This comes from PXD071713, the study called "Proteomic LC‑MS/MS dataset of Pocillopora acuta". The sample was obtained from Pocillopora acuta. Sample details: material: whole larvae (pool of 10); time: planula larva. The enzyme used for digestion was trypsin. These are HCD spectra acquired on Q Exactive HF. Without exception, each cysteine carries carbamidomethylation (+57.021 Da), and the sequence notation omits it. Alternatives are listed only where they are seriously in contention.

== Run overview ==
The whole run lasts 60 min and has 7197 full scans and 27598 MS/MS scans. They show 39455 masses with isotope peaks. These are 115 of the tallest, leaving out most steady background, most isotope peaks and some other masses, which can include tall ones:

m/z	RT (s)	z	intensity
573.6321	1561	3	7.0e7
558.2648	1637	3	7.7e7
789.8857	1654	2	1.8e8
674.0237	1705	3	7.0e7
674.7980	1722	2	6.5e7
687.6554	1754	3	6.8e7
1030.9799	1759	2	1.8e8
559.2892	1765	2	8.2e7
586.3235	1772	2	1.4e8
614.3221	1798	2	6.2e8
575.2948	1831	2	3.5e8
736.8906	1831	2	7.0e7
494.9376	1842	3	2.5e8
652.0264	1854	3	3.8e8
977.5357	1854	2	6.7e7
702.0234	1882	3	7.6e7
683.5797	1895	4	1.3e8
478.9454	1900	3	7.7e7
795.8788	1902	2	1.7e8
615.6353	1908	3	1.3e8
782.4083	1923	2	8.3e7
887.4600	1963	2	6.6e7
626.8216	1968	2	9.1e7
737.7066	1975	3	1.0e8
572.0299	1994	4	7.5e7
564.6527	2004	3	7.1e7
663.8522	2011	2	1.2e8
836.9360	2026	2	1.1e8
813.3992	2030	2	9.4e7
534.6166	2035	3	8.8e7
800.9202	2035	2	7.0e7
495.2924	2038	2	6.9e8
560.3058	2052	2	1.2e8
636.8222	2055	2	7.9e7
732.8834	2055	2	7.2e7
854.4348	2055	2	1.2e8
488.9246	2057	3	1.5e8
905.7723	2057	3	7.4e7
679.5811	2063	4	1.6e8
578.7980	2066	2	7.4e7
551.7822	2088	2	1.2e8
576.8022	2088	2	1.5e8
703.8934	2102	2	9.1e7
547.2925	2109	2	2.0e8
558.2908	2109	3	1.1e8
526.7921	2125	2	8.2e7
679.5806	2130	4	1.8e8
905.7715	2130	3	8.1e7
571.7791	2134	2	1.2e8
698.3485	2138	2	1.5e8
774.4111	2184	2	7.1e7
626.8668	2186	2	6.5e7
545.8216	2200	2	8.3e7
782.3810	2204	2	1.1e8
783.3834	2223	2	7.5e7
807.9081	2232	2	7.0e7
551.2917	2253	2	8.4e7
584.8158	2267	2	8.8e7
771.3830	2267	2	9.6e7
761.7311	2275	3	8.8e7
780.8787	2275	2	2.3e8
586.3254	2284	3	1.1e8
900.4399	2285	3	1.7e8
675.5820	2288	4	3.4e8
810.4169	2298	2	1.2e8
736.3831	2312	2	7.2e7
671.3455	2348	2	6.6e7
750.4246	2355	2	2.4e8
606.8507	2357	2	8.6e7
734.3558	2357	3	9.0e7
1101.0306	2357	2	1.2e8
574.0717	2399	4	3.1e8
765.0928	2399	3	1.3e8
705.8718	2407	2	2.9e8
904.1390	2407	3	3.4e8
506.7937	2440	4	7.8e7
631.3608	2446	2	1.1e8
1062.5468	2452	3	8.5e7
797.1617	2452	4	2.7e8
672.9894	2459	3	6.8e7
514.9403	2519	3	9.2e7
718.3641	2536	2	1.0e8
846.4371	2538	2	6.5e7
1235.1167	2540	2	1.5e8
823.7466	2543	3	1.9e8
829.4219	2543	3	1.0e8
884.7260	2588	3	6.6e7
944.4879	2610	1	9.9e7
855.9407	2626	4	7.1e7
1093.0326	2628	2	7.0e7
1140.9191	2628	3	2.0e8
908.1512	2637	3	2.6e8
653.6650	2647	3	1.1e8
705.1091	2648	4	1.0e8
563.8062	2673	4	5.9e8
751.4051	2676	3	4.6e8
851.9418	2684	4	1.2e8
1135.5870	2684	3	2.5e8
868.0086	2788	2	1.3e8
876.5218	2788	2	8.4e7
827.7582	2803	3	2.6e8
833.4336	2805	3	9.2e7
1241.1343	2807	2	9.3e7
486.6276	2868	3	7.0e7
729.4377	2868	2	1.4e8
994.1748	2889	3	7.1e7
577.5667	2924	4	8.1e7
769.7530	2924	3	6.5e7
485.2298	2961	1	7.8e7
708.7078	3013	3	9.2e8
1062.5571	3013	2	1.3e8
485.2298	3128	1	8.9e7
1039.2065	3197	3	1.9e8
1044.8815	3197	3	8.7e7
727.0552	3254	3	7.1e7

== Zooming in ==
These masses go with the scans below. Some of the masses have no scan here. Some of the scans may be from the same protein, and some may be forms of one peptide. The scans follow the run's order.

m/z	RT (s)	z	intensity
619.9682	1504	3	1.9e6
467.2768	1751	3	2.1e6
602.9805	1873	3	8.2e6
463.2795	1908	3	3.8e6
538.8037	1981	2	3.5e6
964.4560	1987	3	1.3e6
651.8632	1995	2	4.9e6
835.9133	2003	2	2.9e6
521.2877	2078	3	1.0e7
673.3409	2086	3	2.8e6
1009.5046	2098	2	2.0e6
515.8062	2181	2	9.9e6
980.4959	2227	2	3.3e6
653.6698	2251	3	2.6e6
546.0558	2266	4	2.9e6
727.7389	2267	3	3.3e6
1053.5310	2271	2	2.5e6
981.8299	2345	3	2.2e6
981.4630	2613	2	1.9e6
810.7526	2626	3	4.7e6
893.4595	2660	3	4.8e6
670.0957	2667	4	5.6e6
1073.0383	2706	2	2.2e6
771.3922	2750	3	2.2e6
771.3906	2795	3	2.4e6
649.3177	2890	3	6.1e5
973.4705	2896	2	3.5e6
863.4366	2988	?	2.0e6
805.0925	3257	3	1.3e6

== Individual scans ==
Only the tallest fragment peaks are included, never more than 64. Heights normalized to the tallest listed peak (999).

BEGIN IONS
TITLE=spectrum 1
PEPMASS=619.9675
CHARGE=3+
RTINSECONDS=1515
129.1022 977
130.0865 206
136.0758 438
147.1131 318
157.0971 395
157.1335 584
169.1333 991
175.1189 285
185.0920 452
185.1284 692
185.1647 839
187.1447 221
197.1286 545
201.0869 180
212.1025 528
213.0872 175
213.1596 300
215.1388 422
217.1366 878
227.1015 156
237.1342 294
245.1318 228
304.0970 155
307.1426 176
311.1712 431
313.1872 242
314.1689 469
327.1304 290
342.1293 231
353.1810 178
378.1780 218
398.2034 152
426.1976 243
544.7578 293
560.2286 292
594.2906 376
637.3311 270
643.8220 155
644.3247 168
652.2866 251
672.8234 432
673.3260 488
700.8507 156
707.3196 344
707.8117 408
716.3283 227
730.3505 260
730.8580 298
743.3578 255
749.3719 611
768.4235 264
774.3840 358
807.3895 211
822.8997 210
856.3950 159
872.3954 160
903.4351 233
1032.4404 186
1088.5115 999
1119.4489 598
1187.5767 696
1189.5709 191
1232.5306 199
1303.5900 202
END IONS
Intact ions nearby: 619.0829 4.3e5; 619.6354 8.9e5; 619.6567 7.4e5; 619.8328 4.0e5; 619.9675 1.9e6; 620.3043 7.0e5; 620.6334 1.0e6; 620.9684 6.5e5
Possible peptides:
1) LAEIQAISCEHEVACK 0.99
Source protein: Tropomyosin (pdam_00010154, A0A3M6UNW3, Pocillopora damicornis)
What each peak is: 129.1022 (y1-H2O); 185.1284 (b2); 1119.4489 (y9); 157.1335 (a2); 314.1689 (b3); 707.8117 (y12-NH3²⁺); 707.3196 (y12-H2O²⁺); 147.1131 (y1); 560.2286 (y9²⁺); 743.3578 (y6); 652.2866 (y11²⁺); 313.1872 (int(IQA)); 716.3283 (y12²⁺); 378.1780 (y3); 130.0865 (y1-NH3); 1303.5900 (y11); 1232.5306 (y10); 1032.4404 (y8); 307.1426 (y2); 872.3954 (y7); 856.3950 (b15²⁺)
Probably mixed in: IMDPNVVGQEHYEVAR (3+), giving 175.1189 (y1); 245.1318 (b2); 637.3311 (y5); 774.3840 (y6); 903.4351 (y7); 1088.5115 (y9); 1187.5767 (y10)

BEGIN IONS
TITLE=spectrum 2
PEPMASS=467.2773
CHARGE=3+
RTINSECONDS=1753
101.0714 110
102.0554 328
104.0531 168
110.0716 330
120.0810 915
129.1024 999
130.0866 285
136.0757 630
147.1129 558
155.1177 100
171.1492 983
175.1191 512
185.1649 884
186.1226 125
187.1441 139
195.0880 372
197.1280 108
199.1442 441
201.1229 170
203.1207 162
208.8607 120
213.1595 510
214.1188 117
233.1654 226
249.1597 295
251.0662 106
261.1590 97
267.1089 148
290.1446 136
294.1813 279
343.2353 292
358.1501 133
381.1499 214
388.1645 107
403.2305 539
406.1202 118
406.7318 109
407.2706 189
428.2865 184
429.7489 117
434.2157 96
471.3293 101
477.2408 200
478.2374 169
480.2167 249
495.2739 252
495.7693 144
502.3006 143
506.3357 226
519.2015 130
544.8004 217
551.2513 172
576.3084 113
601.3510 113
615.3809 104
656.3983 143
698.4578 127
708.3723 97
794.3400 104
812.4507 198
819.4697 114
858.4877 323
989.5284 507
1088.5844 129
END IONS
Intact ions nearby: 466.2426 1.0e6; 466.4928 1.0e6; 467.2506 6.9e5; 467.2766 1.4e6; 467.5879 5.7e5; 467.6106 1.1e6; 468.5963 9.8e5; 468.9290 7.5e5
Possible peptides:
1) VVIVMCNLKPVK 0.99
Source protein: tRNA-binding domain-containing protein (PMEA_00032443, A0AAU9XVX2, Pocillopora meandrina)
What each peak is: 129.1024 (y1-H2O); 171.1492 (a2); 147.1129 (y1); 989.5284 (y8); 199.1442 (b2); 858.4877 (y7); 343.2353 (y3); 130.0866 (y1-NH3); 495.2739 (y8²⁺); 544.8004 (y9²⁺); 104.0531 (imm M); 1088.5844 (y9); 698.4578 (y6); 406.1202 (int(MCN)); 429.7489 (y7²⁺); 601.3510 (y10²⁺); 388.1645 (int(CNL)); 471.3293 (y4)
Probably mixed in: GHYTVGKEM(+15.99)IDLVLDR (4+), giving 175.1191 (y1); 195.0880 (b2); 290.1446 (y2); 358.1501 (b3); 403.2305 (y3); 502.3006 (y4); 615.3809 (y5)

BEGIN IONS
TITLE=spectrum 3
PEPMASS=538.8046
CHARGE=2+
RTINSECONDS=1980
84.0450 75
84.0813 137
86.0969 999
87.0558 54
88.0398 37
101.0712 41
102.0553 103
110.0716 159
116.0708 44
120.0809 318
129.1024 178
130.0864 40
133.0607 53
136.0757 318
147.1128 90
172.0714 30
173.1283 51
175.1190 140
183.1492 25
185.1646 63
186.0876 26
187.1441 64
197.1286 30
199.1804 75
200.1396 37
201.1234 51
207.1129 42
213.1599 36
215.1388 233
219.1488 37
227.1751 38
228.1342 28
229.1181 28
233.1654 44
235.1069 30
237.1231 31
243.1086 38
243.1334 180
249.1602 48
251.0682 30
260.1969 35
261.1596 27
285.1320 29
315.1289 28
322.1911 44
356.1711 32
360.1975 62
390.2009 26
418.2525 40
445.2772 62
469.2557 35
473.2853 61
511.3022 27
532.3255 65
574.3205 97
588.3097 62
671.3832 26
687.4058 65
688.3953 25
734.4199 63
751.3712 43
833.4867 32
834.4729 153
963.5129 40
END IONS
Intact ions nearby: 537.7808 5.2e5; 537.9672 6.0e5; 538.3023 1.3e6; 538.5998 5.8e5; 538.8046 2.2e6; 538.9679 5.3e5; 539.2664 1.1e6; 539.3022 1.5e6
Possible peptides:
1) LEFLEGQLK 0.99
Source protein: Tropomyosin (pdam_00010154, A0A3M6UNW3, Pocillopora damicornis)
What each peak is: 86.0969 (imm L/I); 120.0809 (imm F); 215.1388 (a2); 243.1334 (b2); 129.1024 (y1-H2O); 834.4729 (y7); 84.0813 (imm K-NH3); 102.0553 (imm E); 574.3205 (y5); 147.1128 (y1); 84.0450 (imm E-H2O); 687.4058 (y6); 445.2772 (y4); 233.1654 (int(FL-CO)); 101.0712 (imm Q); 130.0864 (y1-NH3); 963.5129 (y8); 260.1969 (y2); 315.1289 (int(EGQ)); 261.1596 (int(FL)); 186.0876 (int(GQ)); 390.2009 (b3)

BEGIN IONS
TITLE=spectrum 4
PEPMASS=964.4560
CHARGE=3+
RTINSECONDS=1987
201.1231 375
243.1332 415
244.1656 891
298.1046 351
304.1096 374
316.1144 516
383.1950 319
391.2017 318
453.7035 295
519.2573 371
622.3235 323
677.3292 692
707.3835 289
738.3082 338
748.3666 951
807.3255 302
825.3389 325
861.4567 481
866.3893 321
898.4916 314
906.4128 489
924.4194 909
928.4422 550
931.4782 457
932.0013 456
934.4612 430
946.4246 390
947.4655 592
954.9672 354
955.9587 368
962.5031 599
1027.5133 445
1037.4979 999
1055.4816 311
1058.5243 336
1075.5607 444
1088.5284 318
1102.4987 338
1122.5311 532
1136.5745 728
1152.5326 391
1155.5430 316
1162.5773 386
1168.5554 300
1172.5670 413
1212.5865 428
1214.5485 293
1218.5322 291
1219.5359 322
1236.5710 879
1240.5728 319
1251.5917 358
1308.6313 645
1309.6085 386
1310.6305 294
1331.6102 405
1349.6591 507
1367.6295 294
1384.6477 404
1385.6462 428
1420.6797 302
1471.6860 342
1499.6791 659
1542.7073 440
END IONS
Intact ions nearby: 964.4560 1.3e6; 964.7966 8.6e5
Possible peptides:
1) AHGGSAQESVLVDGYALNCTIASQAM(+15.99)PK 0.99
Source protein: T-complex protein 1 subunit alpha (pdam_00013600, A0A3M6U269, Pocillopora damicornis)
What each peak is: 1037.4979 (b11); 748.3666 (y7); 924.4194 (b10); 244.1656 (y2); 1236.5710 (y11); 1136.5745 (b12); 677.3292 (y6); 1308.6313 (b14); 962.5031 (y9); 1122.5311 (y10); 1349.6591 (y12); 906.4128 (b10-H2O); 861.4567 (y8); 1542.7073 (b16); 1172.5670 (y11-CH4SO); 519.2573 (b11²⁺); 1251.5917 (b13); 1471.6860 (b15); 738.3082 (b8); 1058.5243 (y10-CH4SO); 825.3389 (b9); 1219.5359 (y11-NH3); 391.2017 (y3); 1420.6797 (y13); 807.3255 (b9-H2O); 453.7035 (b10-H2O²⁺)

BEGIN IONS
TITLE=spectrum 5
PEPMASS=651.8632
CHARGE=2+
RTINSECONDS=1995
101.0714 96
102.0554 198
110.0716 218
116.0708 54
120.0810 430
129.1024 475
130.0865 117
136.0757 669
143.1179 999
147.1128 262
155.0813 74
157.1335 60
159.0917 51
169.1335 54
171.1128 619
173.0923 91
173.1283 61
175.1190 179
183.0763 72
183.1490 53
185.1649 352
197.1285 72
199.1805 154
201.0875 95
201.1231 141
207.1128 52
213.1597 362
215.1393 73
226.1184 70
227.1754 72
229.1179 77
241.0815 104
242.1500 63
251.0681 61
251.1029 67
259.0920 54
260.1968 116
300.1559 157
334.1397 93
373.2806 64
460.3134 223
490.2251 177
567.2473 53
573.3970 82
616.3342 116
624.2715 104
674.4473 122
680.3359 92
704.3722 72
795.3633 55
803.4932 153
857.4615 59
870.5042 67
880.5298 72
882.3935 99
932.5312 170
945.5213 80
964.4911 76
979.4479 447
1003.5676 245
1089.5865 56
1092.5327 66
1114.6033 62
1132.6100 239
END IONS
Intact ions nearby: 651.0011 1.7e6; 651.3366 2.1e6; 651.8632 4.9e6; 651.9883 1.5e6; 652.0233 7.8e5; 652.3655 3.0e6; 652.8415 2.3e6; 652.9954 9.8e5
Possible peptides:
1) AVEAEETISLLK 0.99
Source protein: tRNA-binding domain-containing protein (PMEA_00032443, A0AAU9XVX2, Pocillopora meandrina)
What each peak is: 143.1179 (a2); 171.1128 (b2); 129.1024 (y1-H2O); 147.1128 (y1); 1003.5676 (y9); 1132.6100 (y10); 460.3134 (y4); 102.0554 (imm E); 932.5312 (y8); 300.1559 (b3); 803.4932 (y7); 674.4473 (y6); 130.0865 (y1-NH3); 260.1968 (y2); 573.3970 (y5); 373.2806 (y3); 1114.6033 (y10-H2O)
Probably mixed in: LVIPSDLGYGDR (2+), giving 175.1190 (y1); 213.1597 (b2); 680.3359 (y6); 795.3633 (y7); 882.3935 (y8); 979.4479 (y9); 1092.5327 (y10)

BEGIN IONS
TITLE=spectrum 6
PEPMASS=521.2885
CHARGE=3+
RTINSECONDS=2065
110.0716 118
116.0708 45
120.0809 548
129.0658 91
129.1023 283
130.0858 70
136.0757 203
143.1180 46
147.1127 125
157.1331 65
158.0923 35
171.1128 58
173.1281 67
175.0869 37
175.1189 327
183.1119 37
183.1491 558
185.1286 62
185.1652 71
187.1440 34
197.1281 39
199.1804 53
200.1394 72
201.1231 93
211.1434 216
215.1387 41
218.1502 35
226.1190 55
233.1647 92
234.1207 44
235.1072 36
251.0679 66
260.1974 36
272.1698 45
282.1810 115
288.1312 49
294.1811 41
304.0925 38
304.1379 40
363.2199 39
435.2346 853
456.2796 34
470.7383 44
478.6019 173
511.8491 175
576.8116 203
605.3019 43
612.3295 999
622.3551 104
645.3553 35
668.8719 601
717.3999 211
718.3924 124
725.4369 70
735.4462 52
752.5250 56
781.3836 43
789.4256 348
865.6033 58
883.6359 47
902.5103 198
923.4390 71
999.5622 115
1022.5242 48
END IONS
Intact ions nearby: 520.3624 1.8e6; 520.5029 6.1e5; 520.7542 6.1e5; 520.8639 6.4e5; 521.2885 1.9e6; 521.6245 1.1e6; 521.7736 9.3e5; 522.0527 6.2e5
Possible peptides:
1) GAPLAIVSFRDPYR 0.99
Source protein: Large ribosomal subunit protein uL2 (pdam_00003459, A0A3M6V4P7, Pocillopora damicornis)
What each peak is: 612.3295 (y10²⁺); 435.2346 (y3); 668.8719 (y11²⁺); 183.1491 (int(PL-CO)); 120.0809 (imm F); 175.1189 (y1); 211.1434 (int(PL)); 717.3999 (y12²⁺); 136.0757 (imm Y); 576.8116 (y9²⁺); 478.6019 (y12³⁺); 282.1810 (int(APL)); 129.0658 (b2); 923.4390 (y7-NH3); 157.1331 (int(LA-CO)); 185.1286 (int(LA)); 226.1190 (b3); 470.7383 (y7²⁺); 235.1072 (int(SF)); 158.0923 (y1-NH3)

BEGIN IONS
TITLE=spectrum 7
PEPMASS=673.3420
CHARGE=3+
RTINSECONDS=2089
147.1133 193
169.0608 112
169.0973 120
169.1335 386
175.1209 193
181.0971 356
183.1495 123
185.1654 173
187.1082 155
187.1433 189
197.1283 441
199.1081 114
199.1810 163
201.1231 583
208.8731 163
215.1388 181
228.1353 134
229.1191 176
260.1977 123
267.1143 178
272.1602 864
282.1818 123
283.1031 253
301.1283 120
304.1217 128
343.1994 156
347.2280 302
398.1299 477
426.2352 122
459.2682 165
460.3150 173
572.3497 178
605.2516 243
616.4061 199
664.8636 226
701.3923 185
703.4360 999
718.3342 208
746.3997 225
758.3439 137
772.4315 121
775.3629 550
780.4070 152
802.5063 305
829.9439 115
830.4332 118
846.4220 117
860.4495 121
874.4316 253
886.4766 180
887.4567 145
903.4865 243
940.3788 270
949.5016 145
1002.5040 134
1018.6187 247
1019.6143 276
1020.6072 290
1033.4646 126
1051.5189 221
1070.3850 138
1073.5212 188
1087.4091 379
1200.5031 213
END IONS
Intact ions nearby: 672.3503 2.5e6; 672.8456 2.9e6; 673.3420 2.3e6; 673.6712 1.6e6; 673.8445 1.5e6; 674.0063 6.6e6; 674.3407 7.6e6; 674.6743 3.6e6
Possible peptides:
1) DIMEKPGFDVNAEILNGR 0.90
Source protein: Uncharacterized protein (pdam_00013786, A0A3M6UFP8, Pocillopora damicornis)
What each peak is: 201.1231 (a2); 175.1209 (y1); 701.3923 (y6); 886.4766 (y8); 572.3497 (y5); 229.1191 (b2); 459.2682 (y4); 1033.4646 (b9); 772.4315 (y7); 829.9439 (y15²⁺)
Probably mixed in: EGNDLYHEM(+15.99)IVSGVISLK (3+), giving 147.1133 (y1); 260.1977 (y2); 347.2280 (y3); 460.3150 (y4); 616.4061 (y6); 703.4360 (y7); 802.5063 (y8)

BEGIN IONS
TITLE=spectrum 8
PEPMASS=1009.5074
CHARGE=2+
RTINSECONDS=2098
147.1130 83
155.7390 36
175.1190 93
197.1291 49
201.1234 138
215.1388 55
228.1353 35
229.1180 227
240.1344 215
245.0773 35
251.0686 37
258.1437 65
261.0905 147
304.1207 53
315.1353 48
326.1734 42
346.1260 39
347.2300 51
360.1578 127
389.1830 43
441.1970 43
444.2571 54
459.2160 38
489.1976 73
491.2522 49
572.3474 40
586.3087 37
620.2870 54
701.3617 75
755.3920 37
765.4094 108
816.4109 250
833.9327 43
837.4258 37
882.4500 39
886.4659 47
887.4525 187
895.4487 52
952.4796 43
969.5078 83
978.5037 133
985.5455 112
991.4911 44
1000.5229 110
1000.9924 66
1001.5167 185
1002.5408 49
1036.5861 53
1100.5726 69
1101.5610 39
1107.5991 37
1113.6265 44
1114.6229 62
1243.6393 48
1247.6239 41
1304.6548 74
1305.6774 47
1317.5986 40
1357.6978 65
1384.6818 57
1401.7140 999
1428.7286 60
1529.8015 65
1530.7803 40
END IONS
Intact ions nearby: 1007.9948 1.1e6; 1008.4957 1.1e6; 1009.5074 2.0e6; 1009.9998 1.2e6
Same neutral mass as scan 7, at another charge and at about the same time. The peaks in common include that scan's b2, y1, y5 and y8.
Possible peptides:
1) DIMEKPGFDVNAEILNGR 0.99
Source protein: Uncharacterized protein (pdam_00013786, A0A3M6UFP8, Pocillopora damicornis)
What each peak is: 1401.7140 (y13); 229.1180 (b2); 240.1344 (int(EK-H2O)); 261.0905 (int(ME)); 201.1234 (a2); 360.1578 (b3); 985.5455 (y9); 765.4094 (y14²⁺); 175.1190 (y1); 701.3617 (y13²⁺); 1304.6548 (y12); 489.1976 (b4); 1100.5726 (y10); 1000.9924 (precursor-NH3²⁺); 1529.8015 (y14); 258.1437 (int(EK)); 1384.6818 (y13-NH3); 895.4487 (y16²⁺); 886.4659 (y8); 389.1830 (int(MEK)); 1247.6239 (y11); 1317.5986 (b12); 572.3474 (y5); 755.3920 (y7-NH3); 228.1353 (int(LN))

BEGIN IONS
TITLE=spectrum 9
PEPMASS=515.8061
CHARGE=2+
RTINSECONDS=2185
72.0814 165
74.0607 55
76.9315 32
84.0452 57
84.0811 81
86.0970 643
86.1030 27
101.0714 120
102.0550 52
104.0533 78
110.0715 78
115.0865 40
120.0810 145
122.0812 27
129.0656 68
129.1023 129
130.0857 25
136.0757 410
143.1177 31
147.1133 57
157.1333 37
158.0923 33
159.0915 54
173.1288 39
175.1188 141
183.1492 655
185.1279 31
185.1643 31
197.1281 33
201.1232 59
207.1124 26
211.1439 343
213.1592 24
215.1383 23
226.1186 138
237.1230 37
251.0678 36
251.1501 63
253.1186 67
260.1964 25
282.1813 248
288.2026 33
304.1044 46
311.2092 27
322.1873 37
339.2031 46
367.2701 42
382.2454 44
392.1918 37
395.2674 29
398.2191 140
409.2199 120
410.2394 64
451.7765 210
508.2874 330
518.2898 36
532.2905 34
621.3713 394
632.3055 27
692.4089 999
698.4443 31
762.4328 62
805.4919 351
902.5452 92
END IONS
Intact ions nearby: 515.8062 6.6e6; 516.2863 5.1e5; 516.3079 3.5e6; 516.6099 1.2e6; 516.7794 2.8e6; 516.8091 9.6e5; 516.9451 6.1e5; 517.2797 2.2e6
Against scan 6, the neutral mass is about 531.25 Da lighter. Recurring here: scan 6's b2, b3 and y1. Shifted by that mass, divided by the ion's charge: scan 6's y12²⁺ to 451.7765 (y8²⁺ here).
Possible peptides:
1) GAPLAIVSFR 0.99
Source protein: Large ribosomal subunit protein uL2 (pdam_00003459, A0A3M6V4P7, Pocillopora damicornis)
What each peak is: 692.4089 (y6); 183.1492 (int(PL-CO)); 86.0970 (imm L/I); 621.3713 (y5); 805.4919 (y7); 211.1439 (int(PL)); 508.2874 (y4); 282.1813 (int(APL)); 451.7765 (y8²⁺); 72.0814 (imm V); 120.0810 (imm F); 175.1188 (y1); 226.1186 (b3); 101.0714 (a2); 409.2199 (y3); 902.5452 (y8); 129.0656 (b2); 410.2394 (b5); 339.2031 (b4); 382.2454 (a5); 322.1873 (y2); 392.1918 (y3-NH3); 157.1333 (int(LA-CO)); 158.0923 (y1-NH3); 185.1279 (int(LA)); 185.1643 (int(IV-CO)); 395.2674 (int(PLAI)); 311.2092 (a4); 213.1592 (int(IV))

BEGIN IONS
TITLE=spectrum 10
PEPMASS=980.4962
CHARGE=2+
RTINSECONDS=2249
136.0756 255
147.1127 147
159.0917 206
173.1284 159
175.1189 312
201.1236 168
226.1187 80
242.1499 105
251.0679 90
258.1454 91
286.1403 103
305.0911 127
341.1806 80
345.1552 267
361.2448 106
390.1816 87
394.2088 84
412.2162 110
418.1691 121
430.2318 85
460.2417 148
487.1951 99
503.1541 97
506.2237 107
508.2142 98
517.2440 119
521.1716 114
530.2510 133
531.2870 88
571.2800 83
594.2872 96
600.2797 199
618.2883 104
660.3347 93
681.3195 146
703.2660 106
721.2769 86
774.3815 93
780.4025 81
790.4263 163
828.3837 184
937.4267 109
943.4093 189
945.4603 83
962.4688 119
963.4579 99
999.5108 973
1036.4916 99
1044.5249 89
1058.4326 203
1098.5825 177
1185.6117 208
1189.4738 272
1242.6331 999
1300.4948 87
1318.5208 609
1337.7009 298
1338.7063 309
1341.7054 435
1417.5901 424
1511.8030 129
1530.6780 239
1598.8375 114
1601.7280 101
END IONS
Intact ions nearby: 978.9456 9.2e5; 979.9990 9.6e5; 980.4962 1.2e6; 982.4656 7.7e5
Possible peptides:
1) TVCSGLVGSVPLEELQDR via the M+1 peak 0.99
Source protein: tRNA-binding domain-containing protein (PMEA_00032443, A0AAU9XVX2, Pocillopora meandrina)
What each peak is: 1242.6331 (y11); 999.5108 (y8); 1341.7054 (y12); 175.1189 (y1); 1185.6117 (y10); 600.2797 (b6-H2O); 1098.5825 (y9); 201.1236 (b2); 173.1284 (a2); 1511.8030 (y14); 305.0911 (int(CSG)); 1598.8375 (y15); 618.2883 (b6); 487.1951 (b5-H2O); 774.3815 (b8); 660.3347 (y5); 258.1454 (int(SGL)); 531.2870 (y4); 341.1806 (int(GSVP))

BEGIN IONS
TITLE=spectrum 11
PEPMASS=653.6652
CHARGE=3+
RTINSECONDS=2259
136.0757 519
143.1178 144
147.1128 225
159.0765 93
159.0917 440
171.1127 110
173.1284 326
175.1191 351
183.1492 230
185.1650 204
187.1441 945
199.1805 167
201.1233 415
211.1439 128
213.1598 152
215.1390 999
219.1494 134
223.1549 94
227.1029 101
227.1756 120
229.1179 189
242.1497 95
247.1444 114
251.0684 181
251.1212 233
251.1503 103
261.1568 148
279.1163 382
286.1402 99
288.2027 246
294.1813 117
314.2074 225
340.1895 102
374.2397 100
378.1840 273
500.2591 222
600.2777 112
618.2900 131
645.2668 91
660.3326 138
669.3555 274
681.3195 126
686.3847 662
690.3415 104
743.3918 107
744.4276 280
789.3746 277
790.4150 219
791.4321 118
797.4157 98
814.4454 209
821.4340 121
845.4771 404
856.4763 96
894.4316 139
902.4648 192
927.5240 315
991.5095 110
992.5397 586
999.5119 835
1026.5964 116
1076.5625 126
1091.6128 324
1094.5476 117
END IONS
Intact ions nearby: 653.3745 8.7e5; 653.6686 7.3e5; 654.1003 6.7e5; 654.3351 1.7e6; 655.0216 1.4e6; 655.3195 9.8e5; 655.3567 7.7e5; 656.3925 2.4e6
Possible peptides:
1) TVCSGLVGSVPLEELQDR 0.90
Source protein: tRNA-binding domain-containing protein (PMEA_00032443, A0AAU9XVX2, Pocillopora meandrina)
What each peak is: 999.5119 (y8); 201.1233 (b2); 175.1191 (y1); 173.1284 (a2); 789.3746 (y6); 500.2591 (y8²⁺); 902.4648 (y7); 660.3326 (y5); 618.2900 (b6); 600.2777 (b6-H2O)
Probably mixed in: MFVLQPVSDIR (2+), giving 279.1163 (b2); 288.2027 (y2); 378.1840 (b3); 686.3847 (y6); 814.4454 (y7); 927.5240 (y8); 1026.5964 (y9)

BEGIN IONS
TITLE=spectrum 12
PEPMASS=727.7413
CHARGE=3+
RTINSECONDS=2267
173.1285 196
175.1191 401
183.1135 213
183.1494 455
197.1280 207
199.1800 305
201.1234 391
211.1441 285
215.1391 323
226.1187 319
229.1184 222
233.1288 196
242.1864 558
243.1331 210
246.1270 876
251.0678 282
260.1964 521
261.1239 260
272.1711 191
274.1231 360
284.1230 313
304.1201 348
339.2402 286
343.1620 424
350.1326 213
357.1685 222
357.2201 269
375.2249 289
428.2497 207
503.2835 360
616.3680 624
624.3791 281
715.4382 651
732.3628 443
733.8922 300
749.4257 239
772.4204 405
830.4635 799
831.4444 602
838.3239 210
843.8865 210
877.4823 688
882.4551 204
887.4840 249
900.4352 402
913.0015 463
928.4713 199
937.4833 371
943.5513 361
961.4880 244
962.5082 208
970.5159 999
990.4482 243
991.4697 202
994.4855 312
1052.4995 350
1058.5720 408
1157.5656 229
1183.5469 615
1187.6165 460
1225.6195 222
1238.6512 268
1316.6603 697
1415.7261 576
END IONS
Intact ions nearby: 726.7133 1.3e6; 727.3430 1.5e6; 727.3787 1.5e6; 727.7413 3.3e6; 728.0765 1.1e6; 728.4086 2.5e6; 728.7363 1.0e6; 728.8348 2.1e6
Possible peptides:
1) LKDAPIKVEEDLDVLQDLK 0.99
Source protein: 4-hydroxyphenylpyruvate dioxygenase (pdam_00013906, A0A3M6UBR0, Pocillopora damicornis)
What each peak is: 970.5159 (y17²⁺); 830.4635 (y7); 1316.6603 (y11); 877.4823 (y15²⁺); 715.4382 (y6); 616.3680 (y5); 1415.7261 (y12); 242.1864 (b2); 260.1964 (y2); 913.0015 (y16²⁺); 1187.6165 (y10); 183.1494 (int(PI-CO)); 1058.5720 (y9); 772.4204 (y13²⁺); 201.1234 (int(VE-CO)); 943.5513 (y8); 503.2835 (y4); 284.1230 (int(DAP)); 733.8922 (b13²⁺); 375.2249 (y3); 339.2402 (int(PIK)); 211.1441 (int(PI)); 229.1184 (int(VE)); 428.2497 (b4)

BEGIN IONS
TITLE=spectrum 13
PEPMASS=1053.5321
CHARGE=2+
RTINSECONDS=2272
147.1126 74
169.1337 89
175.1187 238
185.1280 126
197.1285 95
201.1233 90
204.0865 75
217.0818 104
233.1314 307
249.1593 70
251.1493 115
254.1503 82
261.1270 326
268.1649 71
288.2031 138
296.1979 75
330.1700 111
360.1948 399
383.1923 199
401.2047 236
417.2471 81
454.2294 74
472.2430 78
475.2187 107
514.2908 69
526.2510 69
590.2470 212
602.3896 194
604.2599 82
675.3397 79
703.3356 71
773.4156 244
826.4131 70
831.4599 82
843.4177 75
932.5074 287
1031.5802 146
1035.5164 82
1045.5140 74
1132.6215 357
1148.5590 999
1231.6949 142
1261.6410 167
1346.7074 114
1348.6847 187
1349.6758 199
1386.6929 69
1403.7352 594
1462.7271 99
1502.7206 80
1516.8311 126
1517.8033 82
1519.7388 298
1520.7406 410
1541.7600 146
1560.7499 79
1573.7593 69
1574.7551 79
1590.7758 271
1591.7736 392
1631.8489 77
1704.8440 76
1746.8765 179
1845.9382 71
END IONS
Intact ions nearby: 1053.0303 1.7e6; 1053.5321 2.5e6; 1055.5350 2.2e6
Possible peptides:
1) M(+15.99)LVDDIGDVTVTNDGATILK 0.99
Source protein: T-complex protein 1 subunit alpha (pdam_00013600, A0A3M6U269, Pocillopora damicornis)
What each peak is: 1403.7352 (y14); 360.1948 (b3); 1132.6215 (y11); 261.1270 (b2); 233.1314 (a2); 932.5074 (y9); 590.2470 (b5); 602.3896 (y6); 1746.8765 (y17); 1031.5802 (y10); 1231.6949 (y12); 1516.8311 (y15); 1346.7074 (y13); 475.2187 (b4); 197.1285 (b2-CH4SO); 831.4599 (y8); 675.3397 (a6); 1631.8489 (y16); 296.1979 (b3-CH4SO); 147.1126 (y1); 1845.9382 (y18); 703.3356 (b6); 1386.6929 (y14-NH3); 526.2510 (b5-CH4SO)

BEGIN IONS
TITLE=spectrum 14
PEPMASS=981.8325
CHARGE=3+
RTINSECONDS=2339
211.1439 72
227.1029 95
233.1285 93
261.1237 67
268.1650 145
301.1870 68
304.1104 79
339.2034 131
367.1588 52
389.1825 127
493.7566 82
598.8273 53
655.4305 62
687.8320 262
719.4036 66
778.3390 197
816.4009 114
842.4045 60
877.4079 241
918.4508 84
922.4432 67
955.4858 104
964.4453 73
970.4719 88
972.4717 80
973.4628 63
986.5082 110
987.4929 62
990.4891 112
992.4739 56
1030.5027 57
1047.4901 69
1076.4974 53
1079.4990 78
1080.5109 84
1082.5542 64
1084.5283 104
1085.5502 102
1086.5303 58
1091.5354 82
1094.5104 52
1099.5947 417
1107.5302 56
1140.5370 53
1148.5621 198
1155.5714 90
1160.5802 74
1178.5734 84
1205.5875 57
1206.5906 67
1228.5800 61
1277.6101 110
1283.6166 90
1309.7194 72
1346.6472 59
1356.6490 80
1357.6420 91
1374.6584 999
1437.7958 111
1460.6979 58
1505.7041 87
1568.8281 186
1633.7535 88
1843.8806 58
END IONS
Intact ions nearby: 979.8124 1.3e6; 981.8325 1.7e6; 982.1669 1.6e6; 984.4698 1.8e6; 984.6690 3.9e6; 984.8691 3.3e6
Possible peptides:
1) KATLQIGNCLPIGAMPEGTIVCNVEEK via the M+1 peak 0.99
Source protein: Large ribosomal subunit protein uL2 (pdam_00003459, A0A3M6V4P7, Pocillopora damicornis)
What each peak is: 1374.6584 (y12); 1099.5947 (b10); 687.8320 (y12²⁺); 877.4079 (y7); 1148.5621 (y10); 778.3390 (y6); 1568.8281 (b15); 268.1650 (int(PIG)); 339.2034 (int(PIGA)); 990.4891 (y8); 1437.7958 (b14); 1277.6101 (y11); 986.5082 (b9); 227.1029 (int(PE)); 1357.6420 (y12-NH3); 1633.7535 (y15); 970.4719 (y18-NH3²⁺); 1505.7041 (y13); 493.7566 (b9²⁺); 1091.5354 (y9); 1356.6490 (y12-H2O); 972.4717 (y8-H2O); 1309.7194 (b12); 211.1439 (int(LP)); 301.1870 (b3); 922.4432 (y17²⁺); 719.4036 (b14²⁺); 1082.5542 (b10-NH3); 973.4628 (y8-NH3); 1843.8806 (y17); 1107.5302 (y20-NH3²⁺); 598.8273 (b11²⁺)

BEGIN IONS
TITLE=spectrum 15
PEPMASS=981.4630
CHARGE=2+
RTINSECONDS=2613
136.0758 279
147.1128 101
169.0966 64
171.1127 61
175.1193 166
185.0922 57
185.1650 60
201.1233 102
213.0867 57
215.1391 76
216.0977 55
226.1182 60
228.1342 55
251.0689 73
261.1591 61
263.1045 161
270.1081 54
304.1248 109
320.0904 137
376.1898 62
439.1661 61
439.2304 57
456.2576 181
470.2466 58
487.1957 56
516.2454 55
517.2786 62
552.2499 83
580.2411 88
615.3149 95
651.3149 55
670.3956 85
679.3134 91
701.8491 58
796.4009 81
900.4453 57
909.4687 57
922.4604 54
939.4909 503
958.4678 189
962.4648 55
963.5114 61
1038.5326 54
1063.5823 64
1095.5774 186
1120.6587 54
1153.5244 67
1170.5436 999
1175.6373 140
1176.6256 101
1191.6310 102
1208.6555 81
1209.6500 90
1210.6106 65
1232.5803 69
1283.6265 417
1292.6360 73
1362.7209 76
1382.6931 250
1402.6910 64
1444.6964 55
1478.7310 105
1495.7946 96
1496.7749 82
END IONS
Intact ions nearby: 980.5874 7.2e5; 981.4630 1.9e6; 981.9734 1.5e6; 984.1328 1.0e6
Possible peptides:
1) GM(+15.99)DFLVIPDTYYENLR 0.90
Source protein: 4-hydroxyphenylpyruvate dioxygenase (pdam_00013906, A0A3M6UBR0, Pocillopora damicornis)
What each peak is: 1170.5436 (y9); 1283.6265 (y10); 136.0758 (imm Y); 1382.6931 (y11); 958.4678 (y7); 175.1193 (y1); 320.0904 (b3); 1495.7946 (y12); 615.3149 (b6-CH4SO); 679.3134 (b6); 580.2411 (b5); 552.2499 (a5); 1153.5244 (y9-NH3); 376.1898 (int(DFL)); 651.3149 (a6); 516.2454 (b5-CH4SO)

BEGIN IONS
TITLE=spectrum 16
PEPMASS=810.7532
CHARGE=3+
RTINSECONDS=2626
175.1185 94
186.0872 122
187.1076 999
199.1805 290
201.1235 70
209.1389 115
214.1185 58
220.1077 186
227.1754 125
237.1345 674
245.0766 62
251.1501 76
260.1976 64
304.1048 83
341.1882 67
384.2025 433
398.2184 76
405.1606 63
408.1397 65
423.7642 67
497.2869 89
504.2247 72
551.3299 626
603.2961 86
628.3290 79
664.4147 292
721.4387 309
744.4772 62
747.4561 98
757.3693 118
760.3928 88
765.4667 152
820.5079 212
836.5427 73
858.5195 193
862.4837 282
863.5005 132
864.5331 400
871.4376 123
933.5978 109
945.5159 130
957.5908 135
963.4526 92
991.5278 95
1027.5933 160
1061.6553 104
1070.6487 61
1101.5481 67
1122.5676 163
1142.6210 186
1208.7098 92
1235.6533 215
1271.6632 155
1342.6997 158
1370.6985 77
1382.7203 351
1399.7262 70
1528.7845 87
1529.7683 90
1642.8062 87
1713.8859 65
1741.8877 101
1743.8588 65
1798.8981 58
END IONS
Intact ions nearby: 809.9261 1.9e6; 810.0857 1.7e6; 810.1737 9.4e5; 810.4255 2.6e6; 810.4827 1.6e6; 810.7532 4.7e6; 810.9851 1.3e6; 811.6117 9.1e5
Possible peptides:
1) LIGQSSDFFSEM(+15.99)IVNAVTAVKR via the M+2 peak 0.70
2) LIGQ(+0.98)SSDFFSEM(+15.99)IVNAVTAVKR via the M+1 peak 0.05
Source protein: T-complex protein 1 subunit alpha (pdam_00013600, A0A3M6U269, Pocillopora damicornis), if the peptide is right
What each peak is under the best match: 199.1805 (a2); 858.5195 (y8); 957.5908 (y9); 227.1754 (b2); 175.1185 (y1); 1101.5481 (y20²⁺); 744.4772 (y7); 1070.6487 (y10)

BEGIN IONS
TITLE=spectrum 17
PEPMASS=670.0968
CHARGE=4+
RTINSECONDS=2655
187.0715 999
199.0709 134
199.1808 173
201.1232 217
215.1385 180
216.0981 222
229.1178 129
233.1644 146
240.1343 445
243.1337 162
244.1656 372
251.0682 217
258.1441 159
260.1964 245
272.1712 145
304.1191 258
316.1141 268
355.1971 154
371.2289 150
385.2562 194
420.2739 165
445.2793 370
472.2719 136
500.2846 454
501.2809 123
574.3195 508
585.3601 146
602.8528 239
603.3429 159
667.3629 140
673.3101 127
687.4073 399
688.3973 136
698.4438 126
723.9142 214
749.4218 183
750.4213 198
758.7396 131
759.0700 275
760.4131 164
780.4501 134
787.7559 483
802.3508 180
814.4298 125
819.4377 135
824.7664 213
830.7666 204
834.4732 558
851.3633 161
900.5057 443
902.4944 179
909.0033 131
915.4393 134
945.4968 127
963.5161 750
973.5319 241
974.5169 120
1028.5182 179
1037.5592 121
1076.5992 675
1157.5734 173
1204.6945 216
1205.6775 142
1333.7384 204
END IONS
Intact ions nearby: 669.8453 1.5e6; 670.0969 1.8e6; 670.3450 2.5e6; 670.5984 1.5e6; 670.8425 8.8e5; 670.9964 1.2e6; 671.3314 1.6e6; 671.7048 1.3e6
Possible peptides:
1) DAESAEKEQELLEKLEFLEGQLK via the M+1 peak 0.99
Source protein: Tropomyosin (pdam_00010154, A0A3M6UNW3, Pocillopora damicornis)
What each peak is: 187.0715 (b2); 963.5161 (y8); 1076.5992 (y9); 834.4732 (y7); 574.3195 (y5); 787.7559 (y20³⁺); 240.1343 (int(EK-H2O)); 900.5057 (y15-NH3²⁺); 687.4073 (y6); 445.2793 (y4); 759.0700 (y19³⁺ iso1); 316.1141 (b3); 260.1964 (y2); 973.5319 (y16²⁺); 602.8528 (y10²⁺); 1204.6945 (y10); 723.9142 (y12²⁺); 1333.7384 (y11); 830.7666 (y21³⁺); 215.1385 (int(EL-CO)); 243.1337 (int(EL)); 258.1441 (int(EK)); 371.2289 (y3-NH3); 667.3629 (y11²⁺); 780.4501 (y13²⁺); 758.7396 (y19³⁺); 909.0033 (y15²⁺); 945.4968 (y8-H2O); 1037.5592 (y17²⁺)

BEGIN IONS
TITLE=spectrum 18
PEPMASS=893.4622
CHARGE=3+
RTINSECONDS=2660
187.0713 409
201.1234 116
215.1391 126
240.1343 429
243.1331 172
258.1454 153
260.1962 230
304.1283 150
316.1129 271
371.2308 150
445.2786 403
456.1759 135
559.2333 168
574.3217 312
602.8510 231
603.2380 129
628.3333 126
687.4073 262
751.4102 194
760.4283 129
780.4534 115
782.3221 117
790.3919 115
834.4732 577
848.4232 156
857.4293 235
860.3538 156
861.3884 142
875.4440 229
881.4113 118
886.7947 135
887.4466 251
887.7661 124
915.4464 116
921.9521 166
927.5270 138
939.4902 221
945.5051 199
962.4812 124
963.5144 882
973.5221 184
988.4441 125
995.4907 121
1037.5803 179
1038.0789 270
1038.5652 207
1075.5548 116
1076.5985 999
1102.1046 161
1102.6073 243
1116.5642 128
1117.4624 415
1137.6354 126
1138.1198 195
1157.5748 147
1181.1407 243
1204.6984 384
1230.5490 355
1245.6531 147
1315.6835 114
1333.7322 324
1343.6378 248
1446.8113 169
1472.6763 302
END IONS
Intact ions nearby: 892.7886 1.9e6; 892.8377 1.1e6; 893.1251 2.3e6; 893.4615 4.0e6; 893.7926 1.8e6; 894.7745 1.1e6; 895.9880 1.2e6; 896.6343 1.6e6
Possible peptides:
1) DAESAEKEQELLEKLEFLEGQLK via the M+2 peak 0.99
Source protein: Tropomyosin (pdam_00010154, A0A3M6UNW3, Pocillopora damicornis)
What each peak is: 1076.5985 (y9); 963.5144 (y8); 834.4732 (y7); 240.1343 (int(EK-H2O)); 1117.4624 (b10); 187.0713 (b2); 445.2786 (y4); 1204.6984 (y10); 1230.5490 (b11); 1333.7322 (y11); 574.3217 (y5); 1472.6763 (b13); 316.1129 (b3); 1038.0789 (y17²⁺ iso1); 687.4073 (y6); 1343.6378 (b12); 1102.6073 (y18²⁺ iso1); 1181.1407 (y20²⁺); 857.4293 (b15²⁺); 602.8510 (y10²⁺); 260.1962 (y2); 945.5051 (y8-H2O); 973.5221 (y16²⁺); 1037.5803 (y17²⁺); 243.1331 (int(EL)); 1446.8113 (y12); 559.2333 (b10²⁺); 921.9521 (b16²⁺); 1102.1046 (y18²⁺); 860.3538 (b8); 848.4232 (b15-H2O²⁺); 258.1454 (int(EK)); 371.2308 (y3-NH3); 1245.6531 (y21²⁺); 456.1759 (b5-H2O); 886.7947 (precursor-H2O³⁺); 1116.5642 (b19²⁺); 215.1391 (int(EL-CO)); 1137.6354 (y19²⁺); 995.4907 (b17²⁺); 780.4534 (y13²⁺)

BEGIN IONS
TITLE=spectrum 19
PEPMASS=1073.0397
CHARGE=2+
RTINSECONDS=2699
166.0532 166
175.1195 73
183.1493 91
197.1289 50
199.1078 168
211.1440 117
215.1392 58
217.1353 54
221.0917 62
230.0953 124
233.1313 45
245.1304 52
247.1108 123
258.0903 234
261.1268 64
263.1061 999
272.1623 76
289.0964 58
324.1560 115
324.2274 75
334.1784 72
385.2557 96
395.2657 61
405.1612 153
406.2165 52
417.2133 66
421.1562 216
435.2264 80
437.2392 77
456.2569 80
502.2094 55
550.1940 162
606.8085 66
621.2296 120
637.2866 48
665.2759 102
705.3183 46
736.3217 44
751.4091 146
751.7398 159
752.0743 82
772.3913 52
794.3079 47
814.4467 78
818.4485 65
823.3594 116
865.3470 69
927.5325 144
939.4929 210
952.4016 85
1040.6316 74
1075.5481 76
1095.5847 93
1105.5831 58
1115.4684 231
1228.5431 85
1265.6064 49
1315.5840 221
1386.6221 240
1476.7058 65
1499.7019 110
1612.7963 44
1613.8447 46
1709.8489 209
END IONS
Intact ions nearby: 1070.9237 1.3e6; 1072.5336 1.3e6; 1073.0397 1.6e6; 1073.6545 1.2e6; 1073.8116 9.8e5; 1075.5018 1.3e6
Possible peptides:
1) YGITPLLASIYESNTDCVK via the M+1 peak 0.99
Source protein: Uncharacterized protein (pdam_00013786, A0A3M6UFP8, Pocillopora damicornis)
What each peak is: 1386.6221 (y12); 1115.4684 (y9); 1315.5840 (y11); 1709.8489 (y15); 823.3594 (y7); 1499.7019 (y13); 952.4016 (y8); 1228.5431 (y10); 435.2264 (b4); 272.1623 (int(GIT)); 324.2274 (int(PLL)); 334.1784 (b3); 417.2133 (b4-H2O); 221.0917 (b2); 395.2657 (int(PLLA)); 406.2165 (y3); 736.3217 (y6); 1612.7963 (y14)

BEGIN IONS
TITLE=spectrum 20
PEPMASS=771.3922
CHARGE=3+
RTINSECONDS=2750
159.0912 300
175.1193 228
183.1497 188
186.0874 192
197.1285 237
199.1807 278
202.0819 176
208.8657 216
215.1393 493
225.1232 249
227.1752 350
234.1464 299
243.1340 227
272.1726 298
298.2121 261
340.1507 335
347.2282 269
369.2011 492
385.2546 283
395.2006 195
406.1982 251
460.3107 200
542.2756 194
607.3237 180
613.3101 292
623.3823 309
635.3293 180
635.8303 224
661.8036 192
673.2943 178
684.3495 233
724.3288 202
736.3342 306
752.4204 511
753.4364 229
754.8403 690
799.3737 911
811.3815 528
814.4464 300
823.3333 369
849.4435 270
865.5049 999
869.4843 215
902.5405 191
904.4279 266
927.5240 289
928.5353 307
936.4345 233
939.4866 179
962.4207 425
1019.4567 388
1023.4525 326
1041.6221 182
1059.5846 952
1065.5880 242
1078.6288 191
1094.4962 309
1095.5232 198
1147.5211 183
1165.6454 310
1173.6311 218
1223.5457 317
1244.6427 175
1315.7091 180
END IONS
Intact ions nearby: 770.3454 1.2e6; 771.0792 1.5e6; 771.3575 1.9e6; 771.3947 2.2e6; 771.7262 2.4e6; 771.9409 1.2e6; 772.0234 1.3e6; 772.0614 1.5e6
Possible peptides:
1) SGIHFAADYGQSNVIEYLLSK 0.50
2) SGIHFAADYGQSNVIEYLISK 0.50
Source protein: Uncharacterized protein (pdam_00013786, A0A3M6UFP8, Pocillopora damicornis)
What each peak is under the best match: 865.5049 (y7); 799.3737 (b8); 752.4204 (y6); 962.4207 (b9); 1019.4567 (b10); 1165.6454 (y10); 623.3823 (y5); 234.1464 (y2); 613.3101 (b6); 347.2282 (y3); 406.1982 (int(IEY)); 684.3495 (b7); 724.3288 (b14²⁺); 460.3107 (y4); 395.2006 (b4); 542.2756 (b5); 1078.6288 (y9); 1147.5211 (b11)

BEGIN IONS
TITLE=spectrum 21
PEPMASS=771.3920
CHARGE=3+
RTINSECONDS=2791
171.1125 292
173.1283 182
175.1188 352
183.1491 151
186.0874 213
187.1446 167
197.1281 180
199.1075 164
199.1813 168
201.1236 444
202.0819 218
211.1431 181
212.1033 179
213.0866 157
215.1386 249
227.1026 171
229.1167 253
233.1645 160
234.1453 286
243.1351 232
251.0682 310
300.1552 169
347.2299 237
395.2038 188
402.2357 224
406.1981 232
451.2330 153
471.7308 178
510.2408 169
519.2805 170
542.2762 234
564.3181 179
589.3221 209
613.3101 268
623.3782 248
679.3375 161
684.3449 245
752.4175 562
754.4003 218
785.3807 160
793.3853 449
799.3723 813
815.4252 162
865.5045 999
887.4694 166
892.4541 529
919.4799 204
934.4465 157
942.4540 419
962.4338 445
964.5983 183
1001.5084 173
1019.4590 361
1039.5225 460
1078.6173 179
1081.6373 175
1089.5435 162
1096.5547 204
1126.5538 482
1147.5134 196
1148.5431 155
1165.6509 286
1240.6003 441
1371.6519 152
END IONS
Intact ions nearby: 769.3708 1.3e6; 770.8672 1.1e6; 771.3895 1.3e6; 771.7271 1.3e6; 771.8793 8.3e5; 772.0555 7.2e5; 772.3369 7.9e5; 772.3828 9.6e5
Possible peptides:
1) SGIHFAADYGQSNVIEYLLSK 0.50
2) SGIHFAADYGQSNVIEYLISK 0.50
Source protein: Uncharacterized protein (pdam_00013786, A0A3M6UFP8, Pocillopora damicornis)
What each peak is under the best match: 865.5045 (y7); 799.3723 (b8); 752.4175 (y6); 962.4338 (b9); 1019.4590 (b10); 234.1453 (y2); 1165.6509 (y10); 613.3101 (b6); 623.3782 (y5); 684.3449 (b7); 347.2299 (y3); 542.2762 (b5); 406.1981 (int(IEY)); 1147.5134 (b11); 395.2038 (b4); 1078.6173 (y9); 519.2805 (int(IEYL)); 510.2408 (b10²⁺); 934.4465 (a9)

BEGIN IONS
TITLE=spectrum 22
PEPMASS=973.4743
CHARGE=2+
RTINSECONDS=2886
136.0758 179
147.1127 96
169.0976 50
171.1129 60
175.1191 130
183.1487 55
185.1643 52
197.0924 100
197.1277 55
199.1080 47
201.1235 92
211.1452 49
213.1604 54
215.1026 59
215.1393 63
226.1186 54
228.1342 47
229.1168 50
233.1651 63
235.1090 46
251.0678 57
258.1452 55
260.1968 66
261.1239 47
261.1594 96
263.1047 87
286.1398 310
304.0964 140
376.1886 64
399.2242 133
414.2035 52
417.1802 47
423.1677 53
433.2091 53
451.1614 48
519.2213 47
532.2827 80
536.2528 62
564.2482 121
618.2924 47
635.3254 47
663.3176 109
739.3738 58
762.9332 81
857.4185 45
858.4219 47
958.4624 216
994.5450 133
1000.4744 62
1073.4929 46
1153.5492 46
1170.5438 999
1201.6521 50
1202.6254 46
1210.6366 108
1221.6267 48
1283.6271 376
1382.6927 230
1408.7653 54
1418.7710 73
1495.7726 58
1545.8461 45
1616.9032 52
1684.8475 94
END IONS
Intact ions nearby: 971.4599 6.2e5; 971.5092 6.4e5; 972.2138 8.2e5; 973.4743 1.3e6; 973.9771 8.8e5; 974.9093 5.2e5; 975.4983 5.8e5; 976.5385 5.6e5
Compared with scan 15, this peptide measures about 15.98 Da lighter. The peaks in common include scan 15's y1, y7, y9, y10, y11 and y12.
Possible peptides:
1) GMDFLVIPDTYYENLR 0.99
Source protein: 4-hydroxyphenylpyruvate dioxygenase (pdam_00013906, A0A3M6UBR0, Pocillopora damicornis)
What each peak is: 1170.5438 (y9); 1283.6271 (y10); 1382.6927 (y11); 958.4624 (y7); 136.0758 (imm Y); 304.0964 (b3); 175.1191 (y1); 564.2482 (b5); 663.3176 (b6); 261.1594 (int(FL)); 263.1047 (int(DF)); 376.1886 (int(DFL)); 233.1651 (int(FL-CO)); 536.2528 (a5); 1495.7726 (y12); 183.1487 (int(IP-CO)); 213.1604 (int(LV)); 423.1677 (a4); 185.1643 (int(LV-CO)); 211.1452 (int(IP)); 451.1614 (b4); 858.4219 (y6 iso1); 635.3254 (a6); 228.1342 (int(NL)); 1073.4929 (y8); 235.1090 (int(DF-CO)); 857.4185 (y6)

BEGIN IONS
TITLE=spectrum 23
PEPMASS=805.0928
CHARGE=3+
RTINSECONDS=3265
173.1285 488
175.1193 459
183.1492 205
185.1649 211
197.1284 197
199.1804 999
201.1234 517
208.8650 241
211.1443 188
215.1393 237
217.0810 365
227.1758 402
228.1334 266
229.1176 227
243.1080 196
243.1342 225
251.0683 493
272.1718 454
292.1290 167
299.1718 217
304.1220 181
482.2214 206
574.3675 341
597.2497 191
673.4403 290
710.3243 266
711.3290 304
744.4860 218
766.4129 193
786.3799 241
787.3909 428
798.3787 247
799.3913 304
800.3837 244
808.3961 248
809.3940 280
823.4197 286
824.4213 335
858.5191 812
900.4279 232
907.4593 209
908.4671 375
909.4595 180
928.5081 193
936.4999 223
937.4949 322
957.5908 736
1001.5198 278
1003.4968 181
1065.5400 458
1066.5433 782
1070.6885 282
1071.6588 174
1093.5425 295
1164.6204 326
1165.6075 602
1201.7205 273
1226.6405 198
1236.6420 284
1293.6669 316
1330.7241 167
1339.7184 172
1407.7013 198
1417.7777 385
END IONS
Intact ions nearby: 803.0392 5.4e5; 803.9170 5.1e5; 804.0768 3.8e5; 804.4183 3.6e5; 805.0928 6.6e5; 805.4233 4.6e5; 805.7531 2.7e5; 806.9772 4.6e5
Possible peptides:
1) LIGQSSDFFSEMIVNAVTAVKR via the M+1 peak 0.90
Source protein: T-complex protein 1 subunit alpha (pdam_00013600, A0A3M6U269, Pocillopora damicornis)
What each peak is: 199.1804 (a2); 858.5191 (y8); 957.5908 (y9); 175.1193 (y1); 227.1758 (b2); 1417.7777 (y13); 574.3675 (y5); 1093.5425 (y20²⁺); 673.4403 (y6); 1070.6885 (y10); 1201.7205 (y11); 744.4860 (y7); 299.1718 (int(IGQ))

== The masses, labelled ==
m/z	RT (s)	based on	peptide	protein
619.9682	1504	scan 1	LAEIQAISCEHEVACK	Tropomyosin (A0A3M6UNW3)
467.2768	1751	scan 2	VVIVMCNLKPVK	tRNA-binding domain-containing protein (A0AAU9XVX2)
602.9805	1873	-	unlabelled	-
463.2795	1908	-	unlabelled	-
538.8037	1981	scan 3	LEFLEGQLK	Tropomyosin (A0A3M6UNW3)
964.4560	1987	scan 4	AHGGSAQESVLVDGYALNCTIASQAM(+15.99)PK	T-complex protein 1 subunit alpha (A0A3M6U269)
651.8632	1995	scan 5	AVEAEETISLLK	tRNA-binding domain-containing protein (A0AAU9XVX2)
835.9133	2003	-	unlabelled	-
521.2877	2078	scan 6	GAPLAIVSFRDPYR	Large ribosomal subunit protein uL2 (A0A3M6V4P7)
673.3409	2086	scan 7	DIMEKPGFDVNAEILNGR	Uncharacterized protein (A0A3M6UFP8)
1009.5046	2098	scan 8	DIMEKPGFDVNAEILNGR	Uncharacterized protein (A0A3M6UFP8)
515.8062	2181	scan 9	GAPLAIVSFR	Large ribosomal subunit protein uL2 (A0A3M6V4P7)
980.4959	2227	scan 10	TVCSGLVGSVPLEELQDR via the M+1 peak	tRNA-binding domain-containing protein (A0AAU9XVX2)
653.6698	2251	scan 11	TVCSGLVGSVPLEELQDR	tRNA-binding domain-containing protein (A0AAU9XVX2)
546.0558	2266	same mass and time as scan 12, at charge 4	LKDAPIKVEEDLDVLQDLK	4-hydroxyphenylpyruvate dioxygenase (A0A3M6UBR0)
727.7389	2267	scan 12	LKDAPIKVEEDLDVLQDLK	4-hydroxyphenylpyruvate dioxygenase (A0A3M6UBR0)
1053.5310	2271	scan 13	M(+15.99)LVDDIGDVTVTNDGATILK	T-complex protein 1 subunit alpha (A0A3M6U269)
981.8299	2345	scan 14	KATLQIGNCLPIGAMPEGTIVCNVEEK via the M+1 peak	Large ribosomal subunit protein uL2 (A0A3M6V4P7)
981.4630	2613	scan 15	GM(+15.99)DFLVIPDTYYENLR	4-hydroxyphenylpyruvate dioxygenase (A0A3M6UBR0)
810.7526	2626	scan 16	LIGQSSDFFSEM(+15.99)IVNAVTAVKR via the M+2 peak (uncertain)	T-complex protein 1 subunit alpha (A0A3M6U269), if the peptide is right
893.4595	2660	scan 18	DAESAEKEQELLEKLEFLEGQLK via the M+2 peak	Tropomyosin (A0A3M6UNW3)
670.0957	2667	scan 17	DAESAEKEQELLEKLEFLEGQLK via the M+1 peak	Tropomyosin (A0A3M6UNW3)
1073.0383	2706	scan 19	YGITPLLASIYESNTDCVK via the M+1 peak	Uncharacterized protein (A0A3M6UFP8)
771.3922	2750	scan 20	SGIHFAADYGQSNVIEYLLSK (I or L uncertain)	Uncharacterized protein (A0A3M6UFP8)
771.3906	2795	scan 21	SGIHFAADYGQSNVIEYLLSK (I or L uncertain)	Uncharacterized protein (A0A3M6UFP8)
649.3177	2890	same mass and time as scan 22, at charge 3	GMDFLVIPDTYYENLR	4-hydroxyphenylpyruvate dioxygenase (A0A3M6UBR0)
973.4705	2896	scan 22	GMDFLVIPDTYYENLR	4-hydroxyphenylpyruvate dioxygenase (A0A3M6UBR0)
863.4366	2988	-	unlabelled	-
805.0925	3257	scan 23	LIGQSSDFFSEMIVNAVTAVKR via the M+1 peak	T-complex protein 1 subunit alpha (A0A3M6U269)

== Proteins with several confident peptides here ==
- Scans 1, 3, 17 and 18: 3 peptides of Tropomyosin (pdam_00010154, A0A3M6UNW3, Pocillopora damicornis). These scans cover residues 76-91 and 174-196 of its 296 residues.
- Scans 2, 5, 10 and 11: 3 peptides of tRNA-binding domain-containing protein (PMEA_00032443, A0AAU9XVX2, Pocillopora meandrina). These scans cover residues 45-56 and 215-244 of its 341 residues.
- Scans 4, 13 and 23: 3 peptides of T-complex protein 1 subunit alpha (pdam_00013600, A0A3M6U269, Pocillopora damicornis). These scans cover residues 50-69, 166-187 and 206-233 of its 558 residues. Scan 16 may belong here too.
- Scans 6, 9 and 14: 3 peptides of Large ribosomal subunit protein uL2 (pdam_00003459, A0A3M6V4P7, Pocillopora damicornis). These scans cover residues 97-110 and 135-161 of its 498 residues.
- Scans 7, 8, 19, 20 and 21: 3 peptides of Uncharacterized protein (pdam_00013786, A0A3M6UFP8, Pocillopora damicornis). These scans cover residues 19-57 and 67-85 of its 118 residues.
- Scans 12, 15 and 22: 2 peptides of 4-hydroxyphenylpyruvate dioxygenase (pdam_00013906, A0A3M6UBR0, Pocillopora damicornis). These scans cover residues 248-263 and 266-284 of its 311 residues.